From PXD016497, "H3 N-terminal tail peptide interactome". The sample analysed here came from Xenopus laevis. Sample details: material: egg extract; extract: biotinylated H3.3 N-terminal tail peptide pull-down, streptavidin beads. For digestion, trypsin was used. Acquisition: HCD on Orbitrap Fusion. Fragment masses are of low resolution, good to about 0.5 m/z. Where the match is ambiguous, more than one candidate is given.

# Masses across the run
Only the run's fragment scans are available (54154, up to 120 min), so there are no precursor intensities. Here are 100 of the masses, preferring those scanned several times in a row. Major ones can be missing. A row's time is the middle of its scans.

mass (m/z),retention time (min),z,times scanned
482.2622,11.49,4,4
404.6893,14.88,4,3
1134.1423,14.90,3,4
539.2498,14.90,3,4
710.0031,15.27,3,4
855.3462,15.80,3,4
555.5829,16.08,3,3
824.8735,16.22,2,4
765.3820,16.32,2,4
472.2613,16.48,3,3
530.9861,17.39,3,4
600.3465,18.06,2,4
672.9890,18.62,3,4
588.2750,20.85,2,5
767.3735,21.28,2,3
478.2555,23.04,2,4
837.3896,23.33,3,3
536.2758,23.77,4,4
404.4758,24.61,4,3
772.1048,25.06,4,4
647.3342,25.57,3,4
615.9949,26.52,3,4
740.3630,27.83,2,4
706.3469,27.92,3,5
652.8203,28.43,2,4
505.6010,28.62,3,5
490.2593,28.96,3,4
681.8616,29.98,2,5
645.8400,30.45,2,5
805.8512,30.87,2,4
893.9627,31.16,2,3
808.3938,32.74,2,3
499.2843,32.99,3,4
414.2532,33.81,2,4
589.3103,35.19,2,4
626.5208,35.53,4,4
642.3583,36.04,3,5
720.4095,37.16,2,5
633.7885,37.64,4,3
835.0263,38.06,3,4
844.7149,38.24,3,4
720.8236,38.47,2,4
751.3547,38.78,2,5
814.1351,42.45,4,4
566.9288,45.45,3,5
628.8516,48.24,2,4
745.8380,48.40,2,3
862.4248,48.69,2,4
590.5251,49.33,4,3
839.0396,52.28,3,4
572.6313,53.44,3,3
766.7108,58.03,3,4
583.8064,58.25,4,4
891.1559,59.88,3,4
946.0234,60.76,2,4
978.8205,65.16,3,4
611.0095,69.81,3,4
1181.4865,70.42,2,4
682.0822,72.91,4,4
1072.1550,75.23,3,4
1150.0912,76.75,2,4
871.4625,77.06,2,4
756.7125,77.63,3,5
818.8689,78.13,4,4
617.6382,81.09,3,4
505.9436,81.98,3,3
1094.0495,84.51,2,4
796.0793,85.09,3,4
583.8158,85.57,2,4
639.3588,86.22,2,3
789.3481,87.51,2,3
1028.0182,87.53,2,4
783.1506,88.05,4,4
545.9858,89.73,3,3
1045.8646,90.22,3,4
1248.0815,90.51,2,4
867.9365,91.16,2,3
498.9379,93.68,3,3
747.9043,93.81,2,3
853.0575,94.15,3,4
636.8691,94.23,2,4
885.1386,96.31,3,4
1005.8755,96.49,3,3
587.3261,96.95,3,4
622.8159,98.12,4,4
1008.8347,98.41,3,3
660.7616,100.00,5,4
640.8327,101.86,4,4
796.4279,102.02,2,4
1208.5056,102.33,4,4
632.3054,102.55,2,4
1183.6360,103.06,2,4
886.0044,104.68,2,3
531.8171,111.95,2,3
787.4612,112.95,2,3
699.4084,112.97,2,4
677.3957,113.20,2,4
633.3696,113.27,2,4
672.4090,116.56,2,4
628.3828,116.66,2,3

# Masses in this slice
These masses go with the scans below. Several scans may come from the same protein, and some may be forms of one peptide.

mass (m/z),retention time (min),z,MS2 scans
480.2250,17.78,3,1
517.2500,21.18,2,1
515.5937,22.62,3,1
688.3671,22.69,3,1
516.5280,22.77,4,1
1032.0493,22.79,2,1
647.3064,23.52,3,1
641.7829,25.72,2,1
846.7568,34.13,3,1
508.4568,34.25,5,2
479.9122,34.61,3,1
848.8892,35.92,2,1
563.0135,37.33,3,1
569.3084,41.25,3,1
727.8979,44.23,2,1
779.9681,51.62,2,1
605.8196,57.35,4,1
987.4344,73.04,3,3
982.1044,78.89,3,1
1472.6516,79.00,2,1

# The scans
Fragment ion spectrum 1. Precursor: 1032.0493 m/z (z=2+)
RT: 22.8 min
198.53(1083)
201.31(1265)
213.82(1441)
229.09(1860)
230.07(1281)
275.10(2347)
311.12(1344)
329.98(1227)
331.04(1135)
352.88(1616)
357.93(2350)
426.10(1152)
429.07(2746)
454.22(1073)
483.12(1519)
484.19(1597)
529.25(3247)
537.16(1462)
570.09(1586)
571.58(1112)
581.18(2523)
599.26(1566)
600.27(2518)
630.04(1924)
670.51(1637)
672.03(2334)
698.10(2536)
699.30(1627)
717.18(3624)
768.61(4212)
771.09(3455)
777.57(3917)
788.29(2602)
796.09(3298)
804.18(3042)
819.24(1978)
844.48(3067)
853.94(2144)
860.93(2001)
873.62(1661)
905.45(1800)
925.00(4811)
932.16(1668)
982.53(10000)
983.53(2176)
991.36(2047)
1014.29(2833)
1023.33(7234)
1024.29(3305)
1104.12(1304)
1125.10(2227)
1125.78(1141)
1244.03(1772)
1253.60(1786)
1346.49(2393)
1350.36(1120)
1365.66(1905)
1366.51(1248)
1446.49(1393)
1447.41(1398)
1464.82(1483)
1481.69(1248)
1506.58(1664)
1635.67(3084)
Suggested sequence: VEEAVAVLQAHQAKENAQK, 99%
Source protein: Embryonic polyadenylate-binding protein A (epabp-a, Q98SP8)
Fragment assignments: 229.09 -> b2, 275.10 -> y2, 329.98 -> a3, 357.93 -> b3, 429.07 -> b4, 581.18 -> b6-H2O, 599.26 -> b6, 698.10 -> b7, 717.18 -> y6, 768.61 -> y14++, 788.29 -> y7, 844.48 -> y16-H2O++, 982.53 -> y18++, 1023.33 -> precursor-H2O++, 1346.49 -> b13, 1365.66 -> y12, 1366.51 -> y12 iso1, 1464.82 -> y13

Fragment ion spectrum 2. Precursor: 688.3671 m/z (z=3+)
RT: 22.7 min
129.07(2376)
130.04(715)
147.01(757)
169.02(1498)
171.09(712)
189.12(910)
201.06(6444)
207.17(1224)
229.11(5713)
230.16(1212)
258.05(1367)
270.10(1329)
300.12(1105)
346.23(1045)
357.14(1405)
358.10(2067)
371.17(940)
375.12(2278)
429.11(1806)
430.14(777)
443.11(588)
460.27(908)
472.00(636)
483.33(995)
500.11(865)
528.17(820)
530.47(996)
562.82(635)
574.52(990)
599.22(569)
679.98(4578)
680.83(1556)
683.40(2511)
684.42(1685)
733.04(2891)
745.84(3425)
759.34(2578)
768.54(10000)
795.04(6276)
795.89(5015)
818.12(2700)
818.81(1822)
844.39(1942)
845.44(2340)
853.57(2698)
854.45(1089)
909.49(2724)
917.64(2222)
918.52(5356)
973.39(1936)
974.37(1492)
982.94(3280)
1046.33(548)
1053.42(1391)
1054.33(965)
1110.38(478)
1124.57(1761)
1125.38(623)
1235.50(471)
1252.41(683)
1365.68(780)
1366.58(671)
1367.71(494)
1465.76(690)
Same neutral mass as scan 1, at another charge and at about the same time. Shared peaks include that scan's b2, b3, b4, b6, y12, y14++ and y18++.
Suggested sequence: VEEAVAVLQAHQAKENAQK, 99%
Source protein: Embryonic polyadenylate-binding protein A (epabp-a, Q98SP8)
Fragment assignments: 129.07 -> y1-H2O, 147.01 -> y1, 201.06 -> a2, 229.11 -> b2, 258.05 -> y2-NH3, 346.23 -> y3, 358.10 -> b3, 429.11 -> b4, 443.11 -> y4-NH3, 460.27 -> y4, 528.17 -> b5, 562.82 -> y10++, 574.52 -> b11++, 599.22 -> b6, 683.40 -> y12++, 733.04 -> y13++, 759.34 -> y14-H2O++, 768.54 -> y14++, 818.12 -> y15++, 853.57 -> y16++, 982.94 -> y18++, 1053.42 -> y9, 1054.33 -> y9 iso1, 1124.57 -> y10, 1125.38 -> y10 iso1, 1235.50 -> y11-NH3, 1252.41 -> y11, 1365.68 -> y12, 1366.58 -> y12 iso1

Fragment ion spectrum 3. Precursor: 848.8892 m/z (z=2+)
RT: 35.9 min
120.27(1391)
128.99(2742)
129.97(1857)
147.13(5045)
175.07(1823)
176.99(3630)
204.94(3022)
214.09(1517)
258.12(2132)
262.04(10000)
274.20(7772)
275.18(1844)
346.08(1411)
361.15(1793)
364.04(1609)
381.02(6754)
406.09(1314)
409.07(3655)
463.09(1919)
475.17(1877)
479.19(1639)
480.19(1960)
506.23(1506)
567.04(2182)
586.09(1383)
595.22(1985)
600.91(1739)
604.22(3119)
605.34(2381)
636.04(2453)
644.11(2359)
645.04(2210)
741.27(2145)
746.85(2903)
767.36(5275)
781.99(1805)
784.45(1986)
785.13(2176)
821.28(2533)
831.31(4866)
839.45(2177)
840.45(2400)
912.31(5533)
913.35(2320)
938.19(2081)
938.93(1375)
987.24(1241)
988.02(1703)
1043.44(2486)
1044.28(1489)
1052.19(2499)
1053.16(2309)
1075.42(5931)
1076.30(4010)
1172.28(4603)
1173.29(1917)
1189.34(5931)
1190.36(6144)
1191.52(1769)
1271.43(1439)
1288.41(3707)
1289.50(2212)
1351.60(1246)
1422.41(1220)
Suggested sequence: GFGFVNYGNHEEAQK, 99%
Source protein: Embryonic polyadenylate-binding protein A (epabp-a, Q98SP8) (or a close relative)
Fragment assignments: 128.99 -> y1-H2O, 147.13 -> y1, 176.99 -> a2, 204.94 -> b2, 258.12 -> y2-NH3, 262.04 -> b3, 346.08 -> y3, 409.07 -> b4, 475.17 -> y4, 480.19 -> a5, 595.22 -> y10++, 604.22 -> y5, 741.27 -> y6, 746.85 -> y13++, 785.13 -> b7, 912.31 -> y8, 913.35 -> y8 iso1, 1075.42 -> y9, 1076.30 -> y9 iso1, 1189.34 -> y10, 1271.43 -> y11-NH3, 1288.41 -> y11, 1289.50 -> y11 iso1, 1351.60 -> b12, 1422.41 -> b13

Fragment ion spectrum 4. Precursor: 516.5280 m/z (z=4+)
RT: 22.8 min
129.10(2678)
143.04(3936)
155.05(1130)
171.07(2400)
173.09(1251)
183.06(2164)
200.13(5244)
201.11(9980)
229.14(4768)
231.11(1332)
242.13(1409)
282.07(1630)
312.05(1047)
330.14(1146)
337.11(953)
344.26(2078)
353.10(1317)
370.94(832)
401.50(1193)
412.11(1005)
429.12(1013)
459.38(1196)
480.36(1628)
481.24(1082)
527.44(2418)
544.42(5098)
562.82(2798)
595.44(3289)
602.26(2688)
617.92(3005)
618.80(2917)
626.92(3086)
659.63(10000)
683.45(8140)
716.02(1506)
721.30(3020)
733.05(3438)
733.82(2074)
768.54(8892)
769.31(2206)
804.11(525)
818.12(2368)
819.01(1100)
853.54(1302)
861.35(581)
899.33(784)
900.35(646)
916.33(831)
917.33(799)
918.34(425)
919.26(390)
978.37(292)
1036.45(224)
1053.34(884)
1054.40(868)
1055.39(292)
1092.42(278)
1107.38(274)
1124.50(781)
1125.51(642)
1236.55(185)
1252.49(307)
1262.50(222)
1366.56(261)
The same neutral mass as scan 1, in a different charge state and at about the same time. Shared peaks include that scan's b2, b4 and y14++.
Suggested sequence: VEEAVAVLQAHQAKENAQK, 99%
Source protein: Embryonic polyadenylate-binding protein A (epabp-a, Q98SP8)
Fragment assignments: 129.10 -> y1-H2O, 201.11 -> a2, 229.14 -> b2, 330.14 -> a3, 429.12 -> b4, 527.44 -> y9++, 562.82 -> y10++, 617.92 -> y11-H2O++, 626.92 -> y11++, 683.45 -> y12++, 733.05 -> y13++, 768.54 -> y14++, 818.12 -> y15++, 853.54 -> y16++, 899.33 -> y8-NH3, 916.33 -> y8, 1036.45 -> y9-NH3, 1053.34 -> y9, 1124.50 -> y10, 1125.51 -> y10 iso1, 1252.49 -> y11

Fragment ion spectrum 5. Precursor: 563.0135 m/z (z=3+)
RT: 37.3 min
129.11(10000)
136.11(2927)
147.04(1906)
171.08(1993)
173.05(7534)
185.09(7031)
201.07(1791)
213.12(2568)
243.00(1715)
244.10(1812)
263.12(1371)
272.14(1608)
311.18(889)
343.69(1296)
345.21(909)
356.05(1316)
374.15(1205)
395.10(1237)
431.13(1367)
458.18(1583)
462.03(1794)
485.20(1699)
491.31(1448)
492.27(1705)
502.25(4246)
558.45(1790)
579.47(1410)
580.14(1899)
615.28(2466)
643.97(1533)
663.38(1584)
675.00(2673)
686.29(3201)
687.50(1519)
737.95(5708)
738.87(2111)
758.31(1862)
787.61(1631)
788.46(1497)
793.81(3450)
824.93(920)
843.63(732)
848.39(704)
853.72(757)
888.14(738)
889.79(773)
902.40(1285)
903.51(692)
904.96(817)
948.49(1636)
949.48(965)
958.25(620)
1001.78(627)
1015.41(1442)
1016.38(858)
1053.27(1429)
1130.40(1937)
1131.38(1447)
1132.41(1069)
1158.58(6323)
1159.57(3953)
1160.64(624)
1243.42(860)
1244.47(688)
Suggested sequence: IVSTKPLYVALAQRK, 99%
Source protein: Embryonic polyadenylate-binding protein A (epabp-a, Q98SP8) (or a close relative)
Fragment assignments: 129.11 -> y1-H2O, 136.11 -> imm. Y, 147.04 -> y1, 185.09 -> a2, 213.12 -> b2, 272.14 -> a3, 343.69 -> y6++, 431.13 -> y3, 485.20 -> y4-NH3, 492.27 -> b9-H2O++ or y13+++, 502.25 -> y4, 580.14 -> y10++, 615.28 -> y5, 643.97 -> y11++, 686.29 -> y6, 737.95 -> y13++, 787.61 -> y14++, 902.40 -> b8, 903.51 -> b8 iso1, 948.49 -> y8, 949.48 -> y8 iso1, 1158.58 -> y10, 1159.57 -> y10 iso1

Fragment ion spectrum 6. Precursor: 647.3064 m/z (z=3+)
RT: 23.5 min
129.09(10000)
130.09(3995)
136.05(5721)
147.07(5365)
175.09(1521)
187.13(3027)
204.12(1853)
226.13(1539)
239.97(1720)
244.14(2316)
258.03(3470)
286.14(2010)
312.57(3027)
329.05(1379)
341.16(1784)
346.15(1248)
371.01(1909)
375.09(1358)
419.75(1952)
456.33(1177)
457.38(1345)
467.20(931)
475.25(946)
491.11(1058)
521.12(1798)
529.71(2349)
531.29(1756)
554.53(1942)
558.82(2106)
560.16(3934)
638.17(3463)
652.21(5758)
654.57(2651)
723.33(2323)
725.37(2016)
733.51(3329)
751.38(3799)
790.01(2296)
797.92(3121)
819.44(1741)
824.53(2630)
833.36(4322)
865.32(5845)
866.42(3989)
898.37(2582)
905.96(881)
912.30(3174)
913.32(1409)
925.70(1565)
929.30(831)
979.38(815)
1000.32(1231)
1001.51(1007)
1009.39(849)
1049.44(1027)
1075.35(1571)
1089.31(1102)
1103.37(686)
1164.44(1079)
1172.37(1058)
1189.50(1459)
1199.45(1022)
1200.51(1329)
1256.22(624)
Relative to scan 3, this peptide measures about 243.13 Da heavier. The peaks in common include scan 3's y1, y3, y4, y8, y9 and y10. Moved by the same mass: scan 3's b4 to 652.21 (b6 here).
Suggested sequence: SRGFGFVNYGNHEEAQK, 99%
Source protein: Embryonic polyadenylate-binding protein A (epabp-a, Q98SP8) (or a close relative)
Fragment assignments: 129.09 -> y1-H2O, 136.05 -> imm. Y, 147.07 -> y1, 226.13 -> b2-H2O, 244.14 -> b2, 329.05 -> y3-NH3, 346.15 -> y3, 475.25 -> y4, 652.21 -> b6, 723.33 -> y6-H2O or a7, 733.51 -> b13++, 751.38 -> b7, 797.92 -> b14++, 824.53 -> b15-H2O++, 833.36 -> b15++, 865.32 -> b8, 866.42 -> b8 iso1, 912.30 -> y8, 913.32 -> y8 iso1, 1075.35 -> y9, 1189.50 -> y10, 1199.45 -> b11

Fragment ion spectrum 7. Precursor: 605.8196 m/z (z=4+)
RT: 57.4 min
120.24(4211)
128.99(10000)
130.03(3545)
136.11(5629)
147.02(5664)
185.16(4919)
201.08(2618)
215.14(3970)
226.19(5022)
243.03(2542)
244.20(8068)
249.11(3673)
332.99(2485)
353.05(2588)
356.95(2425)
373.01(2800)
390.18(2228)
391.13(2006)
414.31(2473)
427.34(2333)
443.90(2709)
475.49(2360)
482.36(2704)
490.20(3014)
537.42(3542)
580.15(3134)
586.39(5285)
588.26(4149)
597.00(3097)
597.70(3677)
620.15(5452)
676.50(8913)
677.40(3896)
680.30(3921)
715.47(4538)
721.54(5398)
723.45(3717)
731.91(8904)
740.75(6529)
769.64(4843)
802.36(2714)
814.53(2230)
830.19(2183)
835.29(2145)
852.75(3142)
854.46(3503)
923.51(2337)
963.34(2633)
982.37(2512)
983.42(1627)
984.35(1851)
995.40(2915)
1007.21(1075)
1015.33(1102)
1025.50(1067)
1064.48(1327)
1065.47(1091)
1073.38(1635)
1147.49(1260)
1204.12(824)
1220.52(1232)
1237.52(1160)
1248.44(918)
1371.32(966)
Suggested sequence: QMLGERIYPVIHEMHPTLAGK, 95%
Source protein: Embryonic polyadenylate-binding protein A (epabp-a, Q98SP8)
Fragment assignments: 136.11 -> imm. Y, 147.02 -> y1, 243.03 -> b2-NH3, 586.39 -> y6, 715.47 -> y13++ or b6, 723.45 -> y7, 854.46 -> y8, 1064.48 -> b18-H2O++, 1073.38 -> b18++

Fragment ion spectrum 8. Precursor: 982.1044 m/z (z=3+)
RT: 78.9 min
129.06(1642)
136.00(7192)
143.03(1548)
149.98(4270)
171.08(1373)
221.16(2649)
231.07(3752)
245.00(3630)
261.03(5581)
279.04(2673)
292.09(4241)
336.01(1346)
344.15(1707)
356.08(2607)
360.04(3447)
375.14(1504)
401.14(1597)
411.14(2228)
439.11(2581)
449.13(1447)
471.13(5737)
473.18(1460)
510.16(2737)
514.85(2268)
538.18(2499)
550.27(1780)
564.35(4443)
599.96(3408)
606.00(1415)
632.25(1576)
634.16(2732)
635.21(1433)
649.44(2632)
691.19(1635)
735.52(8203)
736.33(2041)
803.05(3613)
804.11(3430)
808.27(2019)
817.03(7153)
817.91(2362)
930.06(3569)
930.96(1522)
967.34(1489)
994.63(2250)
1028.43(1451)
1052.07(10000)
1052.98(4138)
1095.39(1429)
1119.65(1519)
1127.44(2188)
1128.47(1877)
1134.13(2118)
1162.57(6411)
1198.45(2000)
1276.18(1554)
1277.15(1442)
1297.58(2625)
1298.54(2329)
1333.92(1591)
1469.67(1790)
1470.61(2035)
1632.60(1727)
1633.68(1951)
Suggested sequence: YGAFVKPQHVAVGDYPEEDYGLDDEM, 99%
Source protein: MGC132396 protein (tbcb.S, Q3KPK1)
Fragment assignments: 136.00 -> imm. Y, 149.98 -> y1, 221.16 -> b2, 261.03 -> y2-H2O, 279.04 -> y2, 292.09 -> b3, 411.14 -> a4, 439.11 -> b4, 514.85 -> b9++, 538.18 -> b5, 564.35 -> b10++, 599.96 -> b11++, 649.44 -> b12++, 735.52 -> b14++, 803.05 -> y21+++, 817.03 -> b15++, 930.06 -> b17++, 994.63 -> b18++, 1028.43 -> b9, 1052.07 -> b19++, 1127.44 -> b10, 1128.47 -> b10 iso1, 1276.18 -> b23++, 1297.58 -> b12, 1298.54 -> b12 iso1, 1333.92 -> b24++, 1469.67 -> b14, 1470.61 -> b14 iso1

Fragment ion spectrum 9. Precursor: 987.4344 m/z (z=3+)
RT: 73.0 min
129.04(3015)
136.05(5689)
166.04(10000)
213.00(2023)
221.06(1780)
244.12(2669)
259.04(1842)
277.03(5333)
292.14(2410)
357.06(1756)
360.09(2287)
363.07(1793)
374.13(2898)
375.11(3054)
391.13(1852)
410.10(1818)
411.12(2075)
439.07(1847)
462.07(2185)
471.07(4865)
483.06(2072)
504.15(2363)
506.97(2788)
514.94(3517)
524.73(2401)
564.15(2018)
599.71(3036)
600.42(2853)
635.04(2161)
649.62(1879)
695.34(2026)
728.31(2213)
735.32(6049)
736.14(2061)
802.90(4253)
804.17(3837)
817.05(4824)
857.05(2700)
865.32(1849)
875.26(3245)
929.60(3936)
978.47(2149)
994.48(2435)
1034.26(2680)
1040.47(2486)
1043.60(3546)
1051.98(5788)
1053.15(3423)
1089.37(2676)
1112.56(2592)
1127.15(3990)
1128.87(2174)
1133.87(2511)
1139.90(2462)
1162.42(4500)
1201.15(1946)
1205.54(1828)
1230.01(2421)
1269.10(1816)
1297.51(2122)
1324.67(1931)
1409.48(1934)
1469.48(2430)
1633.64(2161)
Relative to scan 8, this peptide measures about 15.99 Da heavier. Recurring here: scan 8's b10++, b11++, b12, b12++, b14++, b15++, b18++ and b19++. Moved by the same mass: that scan's y1 to 166.04.
Suggested sequence: YGAFVKPQHVAVGDYPEEDYGLDDEM(ox), 99%
Source protein: MGC132396 protein (tbcb.S, Q3KPK1)
Fragment assignments: 136.05 -> imm. Y, 166.04 -> y1, 221.06 -> b2, 292.14 -> b3, 410.10 -> y3, 411.12 -> a4, 439.07 -> b4, 514.94 -> b9++, 564.15 -> b10++, 599.71 -> b11++, 649.62 -> b12++, 695.34 -> y6, 735.32 -> b14++, 817.05 -> b15++, 865.32 -> b16++, 994.48 -> b18++, 1051.98 -> b19++, 1133.87 -> b20++, 1162.42 -> b21++, 1297.51 -> b12, 1324.67 -> b24-H2O++

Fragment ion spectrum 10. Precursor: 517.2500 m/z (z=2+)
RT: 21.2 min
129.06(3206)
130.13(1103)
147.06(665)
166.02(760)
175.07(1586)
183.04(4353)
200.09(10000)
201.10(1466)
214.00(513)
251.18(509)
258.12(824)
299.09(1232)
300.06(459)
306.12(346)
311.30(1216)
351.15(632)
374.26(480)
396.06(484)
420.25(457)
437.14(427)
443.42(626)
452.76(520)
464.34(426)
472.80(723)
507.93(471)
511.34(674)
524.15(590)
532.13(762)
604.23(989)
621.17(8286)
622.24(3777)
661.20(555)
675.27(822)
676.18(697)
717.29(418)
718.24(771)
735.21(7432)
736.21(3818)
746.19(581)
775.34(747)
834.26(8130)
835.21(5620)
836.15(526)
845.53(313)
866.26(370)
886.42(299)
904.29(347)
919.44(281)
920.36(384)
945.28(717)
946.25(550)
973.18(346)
Suggested sequence: AQVNPSMMR, 99%
Source protein: Embryonic polyadenylate-binding protein A (epabp-a, Q98SP8)
Fragment assignments: 175.07 -> y1, 183.04 -> b2-NH3, 200.09 -> b2, 299.09 -> b3, 306.12 -> y2, 311.30 -> y5++, 396.06 -> b4-NH3, 437.14 -> y3, 524.15 -> y4, 604.23 -> y5-NH3, 621.17 -> y5, 622.24 -> y5 iso1, 717.29 -> y6-H2O, 718.24 -> y6-NH3, 735.21 -> y6, 736.21 -> y6 iso1, 834.26 -> y7, 835.21 -> y7 iso1, 945.28 -> y8-NH3, 946.25 -> y8-NH3 iso1

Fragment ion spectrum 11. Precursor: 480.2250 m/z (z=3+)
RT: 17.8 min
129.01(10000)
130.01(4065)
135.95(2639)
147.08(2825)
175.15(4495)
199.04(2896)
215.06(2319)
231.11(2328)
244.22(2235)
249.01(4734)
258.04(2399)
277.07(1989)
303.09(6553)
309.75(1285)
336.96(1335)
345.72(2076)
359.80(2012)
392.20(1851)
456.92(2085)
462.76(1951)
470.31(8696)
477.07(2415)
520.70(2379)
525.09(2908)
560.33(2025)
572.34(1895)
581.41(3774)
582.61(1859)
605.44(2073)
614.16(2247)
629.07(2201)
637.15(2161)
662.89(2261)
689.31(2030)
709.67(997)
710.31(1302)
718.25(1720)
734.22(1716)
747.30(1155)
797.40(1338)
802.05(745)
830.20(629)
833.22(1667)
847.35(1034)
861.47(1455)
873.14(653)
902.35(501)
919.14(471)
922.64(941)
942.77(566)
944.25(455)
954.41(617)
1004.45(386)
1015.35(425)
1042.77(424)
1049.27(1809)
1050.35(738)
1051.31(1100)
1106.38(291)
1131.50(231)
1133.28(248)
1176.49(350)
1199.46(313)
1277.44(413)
Suggested sequence: FEISEDHYDKR, 99%
Source protein: MGC132396 protein (tbcb.S, Q3KPK1)
Fragment assignments: 135.95 -> imm. Y, 175.15 -> y1, 249.01 -> a2, 277.07 -> b2, 303.09 -> y2, 359.80 -> y5++, 477.07 -> b4, 525.09 -> y8++, 581.41 -> y4, 718.25 -> y5, 833.22 -> y6, 1049.27 -> y8, 1050.35 -> y8 iso1

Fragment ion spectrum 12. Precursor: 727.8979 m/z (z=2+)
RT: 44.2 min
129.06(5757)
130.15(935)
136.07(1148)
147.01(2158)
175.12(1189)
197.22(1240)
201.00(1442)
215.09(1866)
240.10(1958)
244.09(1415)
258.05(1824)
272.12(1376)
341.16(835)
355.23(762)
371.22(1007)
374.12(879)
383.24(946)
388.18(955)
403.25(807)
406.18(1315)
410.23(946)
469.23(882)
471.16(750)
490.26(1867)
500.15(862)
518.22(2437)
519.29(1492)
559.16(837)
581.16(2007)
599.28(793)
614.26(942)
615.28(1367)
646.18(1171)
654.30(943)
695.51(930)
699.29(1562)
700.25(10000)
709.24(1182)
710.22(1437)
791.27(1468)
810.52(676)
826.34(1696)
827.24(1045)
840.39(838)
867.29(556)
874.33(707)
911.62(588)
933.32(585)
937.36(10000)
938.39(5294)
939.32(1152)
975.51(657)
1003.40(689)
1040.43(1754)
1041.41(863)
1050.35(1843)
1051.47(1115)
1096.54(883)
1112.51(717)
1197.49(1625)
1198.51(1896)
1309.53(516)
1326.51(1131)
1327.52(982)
Suggested sequence: KEFLPYGTITSAK, 99%
Source protein: Embryonic polyadenylate-binding protein A (epabp-a, Q98SP8)
Fragment assignments: 129.06 -> y1-H2O, 136.07 -> imm. Y, 147.01 -> y1, 201.00 -> y2-NH3, 240.10 -> b2-H2O, 258.05 -> b2, 388.18 -> y4-H2O or b3-NH3, 406.18 -> y4, 490.26 -> a4, 500.15 -> b4-H2O, 518.22 -> b4, 599.28 -> y11++, 615.28 -> b5, 840.39 -> y8, 937.36 -> y9, 938.39 -> y9 iso1, 1050.35 -> y10, 1051.47 -> y10 iso1, 1197.49 -> y11, 1309.53 -> y12-NH3, 1326.51 -> y12, 1327.52 -> y12 iso1

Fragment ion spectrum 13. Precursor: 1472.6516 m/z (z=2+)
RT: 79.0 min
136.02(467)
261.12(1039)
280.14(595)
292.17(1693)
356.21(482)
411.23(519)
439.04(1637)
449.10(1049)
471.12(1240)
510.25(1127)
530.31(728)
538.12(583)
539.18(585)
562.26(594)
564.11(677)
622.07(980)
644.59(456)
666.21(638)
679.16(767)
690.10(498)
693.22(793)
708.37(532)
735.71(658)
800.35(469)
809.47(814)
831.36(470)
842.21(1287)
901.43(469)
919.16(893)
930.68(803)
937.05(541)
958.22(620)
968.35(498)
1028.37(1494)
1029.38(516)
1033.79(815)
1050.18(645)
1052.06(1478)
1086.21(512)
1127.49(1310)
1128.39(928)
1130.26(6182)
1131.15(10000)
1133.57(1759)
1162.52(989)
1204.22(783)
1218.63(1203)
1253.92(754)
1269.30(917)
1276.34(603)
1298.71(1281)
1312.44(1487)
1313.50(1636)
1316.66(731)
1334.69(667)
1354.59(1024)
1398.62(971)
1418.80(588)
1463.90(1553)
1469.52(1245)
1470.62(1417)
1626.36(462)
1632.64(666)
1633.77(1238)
The same neutral mass as scan 8, at another charge and at about the same time. Recurring here: scan 8's b3, b4, b5, b9, b10, b14 and b19++.
Suggested sequence: YGAFVKPQHVAVGDYPEEDYGLDDEM, 99%
Source protein: MGC132396 protein (tbcb.S, Q3KPK1)
Fragment assignments: 292.17 -> b3, 411.23 -> a4, 439.04 -> b4, 510.25 -> a5, 538.12 -> b5, 622.07 -> y5, 666.21 -> b6, 679.16 -> y6, 842.21 -> y7, 1028.37 -> b9, 1029.38 -> b9 iso1, 1052.06 -> b19++, 1086.21 -> y9, 1127.49 -> b10, 1128.39 -> b10 iso1, 1131.15 -> y20-H2O++, 1133.57 -> b20++, 1218.63 -> b22++, 1253.92 -> y22++, 1312.44 -> y11, 1354.59 -> b13, 1469.52 -> b14, 1470.62 -> b14 iso1, 1632.64 -> b15

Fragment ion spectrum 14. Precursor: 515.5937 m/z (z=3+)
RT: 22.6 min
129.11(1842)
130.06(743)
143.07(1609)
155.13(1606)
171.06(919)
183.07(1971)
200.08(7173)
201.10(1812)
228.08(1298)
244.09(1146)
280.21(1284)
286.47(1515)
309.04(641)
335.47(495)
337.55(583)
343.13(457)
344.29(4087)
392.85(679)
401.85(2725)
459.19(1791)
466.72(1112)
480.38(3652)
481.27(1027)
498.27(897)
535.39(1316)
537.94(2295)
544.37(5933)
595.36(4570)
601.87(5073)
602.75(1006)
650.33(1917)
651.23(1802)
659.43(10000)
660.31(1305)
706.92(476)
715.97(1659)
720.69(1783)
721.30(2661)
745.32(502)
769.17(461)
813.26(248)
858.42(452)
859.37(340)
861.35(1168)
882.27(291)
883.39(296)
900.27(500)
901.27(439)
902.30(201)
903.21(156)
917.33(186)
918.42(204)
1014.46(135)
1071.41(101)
Suggested sequence: NLDDGIDDDRLRK, 99%
Source protein: Embryonic polyadenylate-binding protein A (epabp-a, Q98SP8) (or a close relative)
Fragment assignments: 129.11 -> y1-H2O, 200.08 -> a2, 228.08 -> b2, 343.13 -> b3, 344.29 -> y8+++ or y5++, 392.85 -> y6-H2O++, 401.85 -> y6++ or y10+++, 459.19 -> y7++, 498.27 -> b5-NH3, 535.39 -> y9-H2O++, 544.37 -> y9++, 601.87 -> y10++, 650.33 -> y11-H2O++, 659.43 -> y11++, 706.92 -> y12-H2O++, 715.97 -> y12++, 858.42 -> b8

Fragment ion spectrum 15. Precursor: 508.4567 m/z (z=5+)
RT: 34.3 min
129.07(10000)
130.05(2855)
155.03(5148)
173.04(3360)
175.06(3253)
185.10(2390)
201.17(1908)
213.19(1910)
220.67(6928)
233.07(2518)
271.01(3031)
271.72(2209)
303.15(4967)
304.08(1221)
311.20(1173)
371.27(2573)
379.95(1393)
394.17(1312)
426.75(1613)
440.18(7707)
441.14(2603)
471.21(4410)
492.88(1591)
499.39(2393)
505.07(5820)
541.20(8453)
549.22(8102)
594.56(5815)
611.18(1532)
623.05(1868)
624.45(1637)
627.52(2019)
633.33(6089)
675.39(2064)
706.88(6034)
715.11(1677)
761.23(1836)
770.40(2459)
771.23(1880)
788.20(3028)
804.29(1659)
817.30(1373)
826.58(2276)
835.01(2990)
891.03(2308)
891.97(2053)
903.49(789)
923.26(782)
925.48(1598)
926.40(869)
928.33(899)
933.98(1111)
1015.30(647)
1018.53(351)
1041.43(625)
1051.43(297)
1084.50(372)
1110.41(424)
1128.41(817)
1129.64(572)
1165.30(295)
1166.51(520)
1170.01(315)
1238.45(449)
Suggested sequence: QAEQDGKLEEERLAAESITHGAR, 99%
Source protein: MGC132396 protein (tbcb.S, Q3KPK1)
Fragment assignments: 175.06 -> y1, 220.67 -> y4++, 271.01 -> y5++, 303.15 -> y3, 311.20 -> b3-H2O, 371.27 -> y7++, 440.18 -> y4, 441.14 -> y4 iso1, 471.21 -> y13+++ or y9++, 505.07 -> precursor-H2O^5, 541.20 -> y5, 611.18 -> b6-H2O, 770.40 -> y14++, 804.29 -> y22+++, 835.01 -> y15++ or b15++, 923.26 -> y9-H2O, 933.98 -> b17-H2O++, 1110.41 -> b10-H2O, 1128.41 -> b10, 1170.01 -> y21++

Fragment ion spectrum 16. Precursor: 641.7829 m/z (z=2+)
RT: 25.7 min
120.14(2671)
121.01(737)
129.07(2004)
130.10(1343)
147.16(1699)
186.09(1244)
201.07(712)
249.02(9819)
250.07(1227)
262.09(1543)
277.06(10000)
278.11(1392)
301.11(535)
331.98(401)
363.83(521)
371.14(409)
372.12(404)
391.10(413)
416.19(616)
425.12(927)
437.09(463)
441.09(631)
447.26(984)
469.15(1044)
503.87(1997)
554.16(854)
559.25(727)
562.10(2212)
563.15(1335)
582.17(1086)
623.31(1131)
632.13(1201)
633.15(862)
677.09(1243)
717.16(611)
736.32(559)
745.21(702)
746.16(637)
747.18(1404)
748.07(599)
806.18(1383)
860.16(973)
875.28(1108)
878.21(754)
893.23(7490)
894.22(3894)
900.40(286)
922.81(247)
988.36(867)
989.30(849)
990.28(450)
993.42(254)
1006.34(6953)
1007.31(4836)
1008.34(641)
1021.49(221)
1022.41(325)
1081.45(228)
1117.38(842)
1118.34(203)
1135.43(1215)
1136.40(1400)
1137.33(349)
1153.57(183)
Compared with scan 11, the neutral mass is about 156.10 Da lighter. Recurring here: scan 11's b2. Shifted by that mass: scan 11's y2 to 147.16 (y1 here), y4 to 425.12 (y3 here), y5 to 562.10 (y4 here), y6 to 677.09 (y5 here), y8 to 893.23 (y7 here).
Suggested sequence: FEISEDHYDK, 99%
Source protein: MGC132396 protein (tbcb.S, Q3KPK1)
Fragment assignments: 129.07 -> y1-H2O, 147.16 -> y1, 249.02 -> a2, 262.09 -> y2, 277.06 -> b2, 425.12 -> y3, 447.26 -> y7++, 503.87 -> y8++, 559.25 -> y9-H2O++, 562.10 -> y4, 677.09 -> y5, 806.18 -> y6, 875.28 -> y7-H2O, 893.23 -> y7, 894.22 -> y7 iso1, 988.36 -> y8-H2O, 993.42 -> a8, 1006.34 -> y8, 1007.31 -> y8 iso1, 1021.49 -> b8, 1117.38 -> y9-H2O, 1135.43 -> y9, 1136.40 -> b9, 1137.33 -> b9 iso1

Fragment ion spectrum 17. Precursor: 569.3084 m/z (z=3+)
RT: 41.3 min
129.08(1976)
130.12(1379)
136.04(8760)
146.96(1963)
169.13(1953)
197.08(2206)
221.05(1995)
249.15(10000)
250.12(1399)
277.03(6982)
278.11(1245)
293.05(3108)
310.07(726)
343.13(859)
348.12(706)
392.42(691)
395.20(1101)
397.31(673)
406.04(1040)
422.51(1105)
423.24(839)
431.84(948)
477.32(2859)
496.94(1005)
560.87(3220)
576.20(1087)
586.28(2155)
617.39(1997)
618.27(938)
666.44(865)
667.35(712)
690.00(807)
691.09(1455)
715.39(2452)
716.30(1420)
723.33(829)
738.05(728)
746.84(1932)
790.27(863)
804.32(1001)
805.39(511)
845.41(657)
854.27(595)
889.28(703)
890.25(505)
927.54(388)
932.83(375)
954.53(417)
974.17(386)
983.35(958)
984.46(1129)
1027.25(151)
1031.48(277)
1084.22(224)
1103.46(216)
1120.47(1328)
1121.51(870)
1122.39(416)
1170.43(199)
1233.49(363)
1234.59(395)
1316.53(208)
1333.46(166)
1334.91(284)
Suggested sequence: IYPVIHEMHPTLAGK, 99%
Source protein: Embryonic polyadenylate-binding protein A (epabp-a, Q98SP8)
Fragment assignments: 136.04 -> imm. Y, 146.96 -> y1, 249.15 -> a2, 277.03 -> b2, 477.32 -> y13+++, 560.87 -> y10++ or b9++, 586.28 -> y6 or b5, 617.39 -> y11++, 715.39 -> y13++, 723.33 -> y7 or b6, 854.27 -> y8, 983.35 -> y9 or b8, 1103.46 -> y10-NH3, 1120.47 -> y10 or b9, 1233.49 -> y11

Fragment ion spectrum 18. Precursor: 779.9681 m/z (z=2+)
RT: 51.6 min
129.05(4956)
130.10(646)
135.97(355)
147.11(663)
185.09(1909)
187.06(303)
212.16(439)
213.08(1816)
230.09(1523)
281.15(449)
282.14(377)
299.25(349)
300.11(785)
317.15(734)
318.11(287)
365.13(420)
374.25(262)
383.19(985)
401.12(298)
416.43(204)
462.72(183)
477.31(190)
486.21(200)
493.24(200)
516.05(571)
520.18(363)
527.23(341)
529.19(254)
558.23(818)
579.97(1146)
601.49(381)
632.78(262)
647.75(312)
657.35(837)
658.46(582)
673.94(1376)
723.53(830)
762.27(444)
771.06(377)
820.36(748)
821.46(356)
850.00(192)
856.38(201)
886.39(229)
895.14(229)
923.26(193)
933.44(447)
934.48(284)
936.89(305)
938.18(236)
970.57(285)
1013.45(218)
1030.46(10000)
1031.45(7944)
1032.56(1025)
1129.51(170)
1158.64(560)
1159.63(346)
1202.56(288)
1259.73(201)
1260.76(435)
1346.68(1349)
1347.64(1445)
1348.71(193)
Against scan 5, this peptide measures about 128.10 Da lighter. Recurring here: scan 5's b2. Moved by the same mass, divided by the ion's charge: scan 5's y4 to 374.25 (y3 here), y6 to 558.23 (y5 here), y8 to 820.36 (y7 here), y10 to 1030.46 (y9 here), y11++ to 579.97 (y10++ here).
Suggested sequence: IVSTKPLYVALAQR, 99%
Source protein: Embryonic polyadenylate-binding protein A (epabp-a, Q98SP8) (or a close relative)
Fragment assignments: 135.97 -> imm. Y, 185.09 -> a2, 213.08 -> b2, 300.11 -> b3, 374.25 -> y3, 383.19 -> b4-H2O, 401.12 -> b4, 529.19 -> b5, 558.23 -> y5, 579.97 -> y10++, 657.35 -> y6, 673.94 -> y12++, 723.53 -> y13++, 771.06 -> precursor-H2O++, 820.36 -> y7, 821.46 -> y7 iso1, 933.44 -> y8, 934.48 -> y8 iso1, 1013.45 -> y9-NH3, 1030.46 -> y9, 1031.45 -> y9 iso1, 1158.64 -> y10, 1159.63 -> y10 iso1, 1259.73 -> y11, 1346.68 -> y12

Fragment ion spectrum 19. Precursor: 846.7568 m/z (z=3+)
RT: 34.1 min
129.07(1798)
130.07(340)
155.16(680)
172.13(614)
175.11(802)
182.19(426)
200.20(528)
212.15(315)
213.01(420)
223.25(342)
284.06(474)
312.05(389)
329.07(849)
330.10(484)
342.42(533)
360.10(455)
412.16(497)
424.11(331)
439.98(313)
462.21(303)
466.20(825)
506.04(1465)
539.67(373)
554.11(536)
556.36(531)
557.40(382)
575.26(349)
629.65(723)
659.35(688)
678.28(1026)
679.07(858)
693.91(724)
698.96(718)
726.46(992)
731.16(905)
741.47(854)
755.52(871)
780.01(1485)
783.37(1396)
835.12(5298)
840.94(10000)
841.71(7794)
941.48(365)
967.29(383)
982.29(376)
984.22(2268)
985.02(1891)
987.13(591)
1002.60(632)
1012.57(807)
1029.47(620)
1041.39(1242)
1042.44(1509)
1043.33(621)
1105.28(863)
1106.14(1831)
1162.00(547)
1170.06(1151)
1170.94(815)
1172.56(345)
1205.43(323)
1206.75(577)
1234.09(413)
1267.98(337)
Suggested sequence: QAEQDGKLEEERLAAESITHGAR, 99%
Source protein: MGC132396 protein (tbcb.S, Q3KPK1)
Fragment assignments: 172.13 -> a2, 175.11 -> y1, 182.19 -> b2-H2O, 200.20 -> b2, 312.05 -> b3-NH3, 329.07 -> b3, 741.47 -> y7, 835.12 -> y15++ or b15++, 840.94 -> precursor-H2O+++, 941.48 -> y9, 984.22 -> y18++, 1012.57 -> y10, 1170.06 -> y21++

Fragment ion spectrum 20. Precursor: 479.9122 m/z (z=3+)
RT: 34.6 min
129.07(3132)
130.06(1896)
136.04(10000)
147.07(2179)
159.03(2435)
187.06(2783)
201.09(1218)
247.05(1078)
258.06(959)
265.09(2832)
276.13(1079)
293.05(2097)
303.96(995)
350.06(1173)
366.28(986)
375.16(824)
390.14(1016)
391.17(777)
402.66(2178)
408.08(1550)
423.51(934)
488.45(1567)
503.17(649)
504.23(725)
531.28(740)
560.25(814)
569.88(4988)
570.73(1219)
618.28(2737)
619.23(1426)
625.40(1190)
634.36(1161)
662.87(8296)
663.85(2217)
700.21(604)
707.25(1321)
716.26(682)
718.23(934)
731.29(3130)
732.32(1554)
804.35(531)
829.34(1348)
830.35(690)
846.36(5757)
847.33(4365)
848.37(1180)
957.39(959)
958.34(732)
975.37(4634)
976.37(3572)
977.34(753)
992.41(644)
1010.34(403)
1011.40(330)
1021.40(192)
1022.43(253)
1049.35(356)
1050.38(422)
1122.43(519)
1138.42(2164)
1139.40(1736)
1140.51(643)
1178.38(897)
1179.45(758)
Suggested sequence: IGEYEDLSRVEK, 99%
Source protein: MGC132396 protein (tbcb.S, Q3KPK1)
Fragment assignments: 129.07 -> y1-H2O, 136.04 -> imm. Y, 147.07 -> y1, 258.06 -> y2-H2O, 276.13 -> y2, 366.28 -> y6++, 375.16 -> y3, 423.51 -> y7++ or y10+++, 488.45 -> y8++, 531.28 -> y4, 569.88 -> y9++, 618.28 -> y5, 619.23 -> y5 iso1, 625.40 -> y10-H2O++, 634.36 -> y10++, 662.87 -> y11++, 707.25 -> b6, 731.29 -> y6, 732.32 -> y6 iso1, 829.34 -> y7-NH3, 830.35 -> y7-NH3 iso1, 846.36 -> y7, 957.39 -> y8-H2O, 975.37 -> y8, 976.37 -> y8 iso1, 1138.42 -> y9, 1139.40 -> y9 iso1

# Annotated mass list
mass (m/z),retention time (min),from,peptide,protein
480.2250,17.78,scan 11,FEISEDHYDKR,tbcb.S
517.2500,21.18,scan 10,AQVNPSMMR,epabp-a
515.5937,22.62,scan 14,NLDDGIDDDRLRK,epabp-a (or a close relative)
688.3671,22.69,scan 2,VEEAVAVLQAHQAKENAQK,epabp-a
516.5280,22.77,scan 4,VEEAVAVLQAHQAKENAQK,epabp-a
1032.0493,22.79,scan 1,VEEAVAVLQAHQAKENAQK,epabp-a
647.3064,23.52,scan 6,SRGFGFVNYGNHEEAQK,epabp-a (or a close relative)
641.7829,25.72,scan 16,FEISEDHYDK,tbcb.S
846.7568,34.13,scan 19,QAEQDGKLEEERLAAESITHGAR,tbcb.S
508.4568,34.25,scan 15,QAEQDGKLEEERLAAESITHGAR,tbcb.S
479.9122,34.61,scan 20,IGEYEDLSRVEK,tbcb.S
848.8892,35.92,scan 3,GFGFVNYGNHEEAQK,epabp-a (or a close relative)
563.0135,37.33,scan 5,IVSTKPLYVALAQRK,epabp-a (or a close relative)
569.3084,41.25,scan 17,IYPVIHEMHPTLAGK,epabp-a
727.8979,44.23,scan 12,KEFLPYGTITSAK,epabp-a
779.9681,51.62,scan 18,IVSTKPLYVALAQR,epabp-a (or a close relative)
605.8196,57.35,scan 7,QMLGERIYPVIHEMHPTLAGK,epabp-a
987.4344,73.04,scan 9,YGAFVKPQHVAVGDYPEEDYGLDDEM(ox),tbcb.S
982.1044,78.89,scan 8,YGAFVKPQHVAVGDYPEEDYGLDDEM,tbcb.S
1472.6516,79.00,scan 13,YGAFVKPQHVAVGDYPEEDYGLDDEM,tbcb.S

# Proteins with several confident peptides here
- Scans 1, 2, 3, 4, 5, 6, 7, 10, 12, 14, 17 and 18: 10 peptides of Embryonic polyadenylate-binding protein A (epabp-a, Q98SP8). These scans cover residues 230-246, 300-324, 357-371, 495-503, 557-577 and 604-622 of its 629 residues. 5 of the peptides could also come from a close relative.
- Scans 8, 9, 11, 13, 15, 16, 19 and 20: 5 peptides of MGC132396 protein (tbcb.S, Q3KPK1). These scans cover residues 96-118, 143-165 and 221-246 of its 246 residues.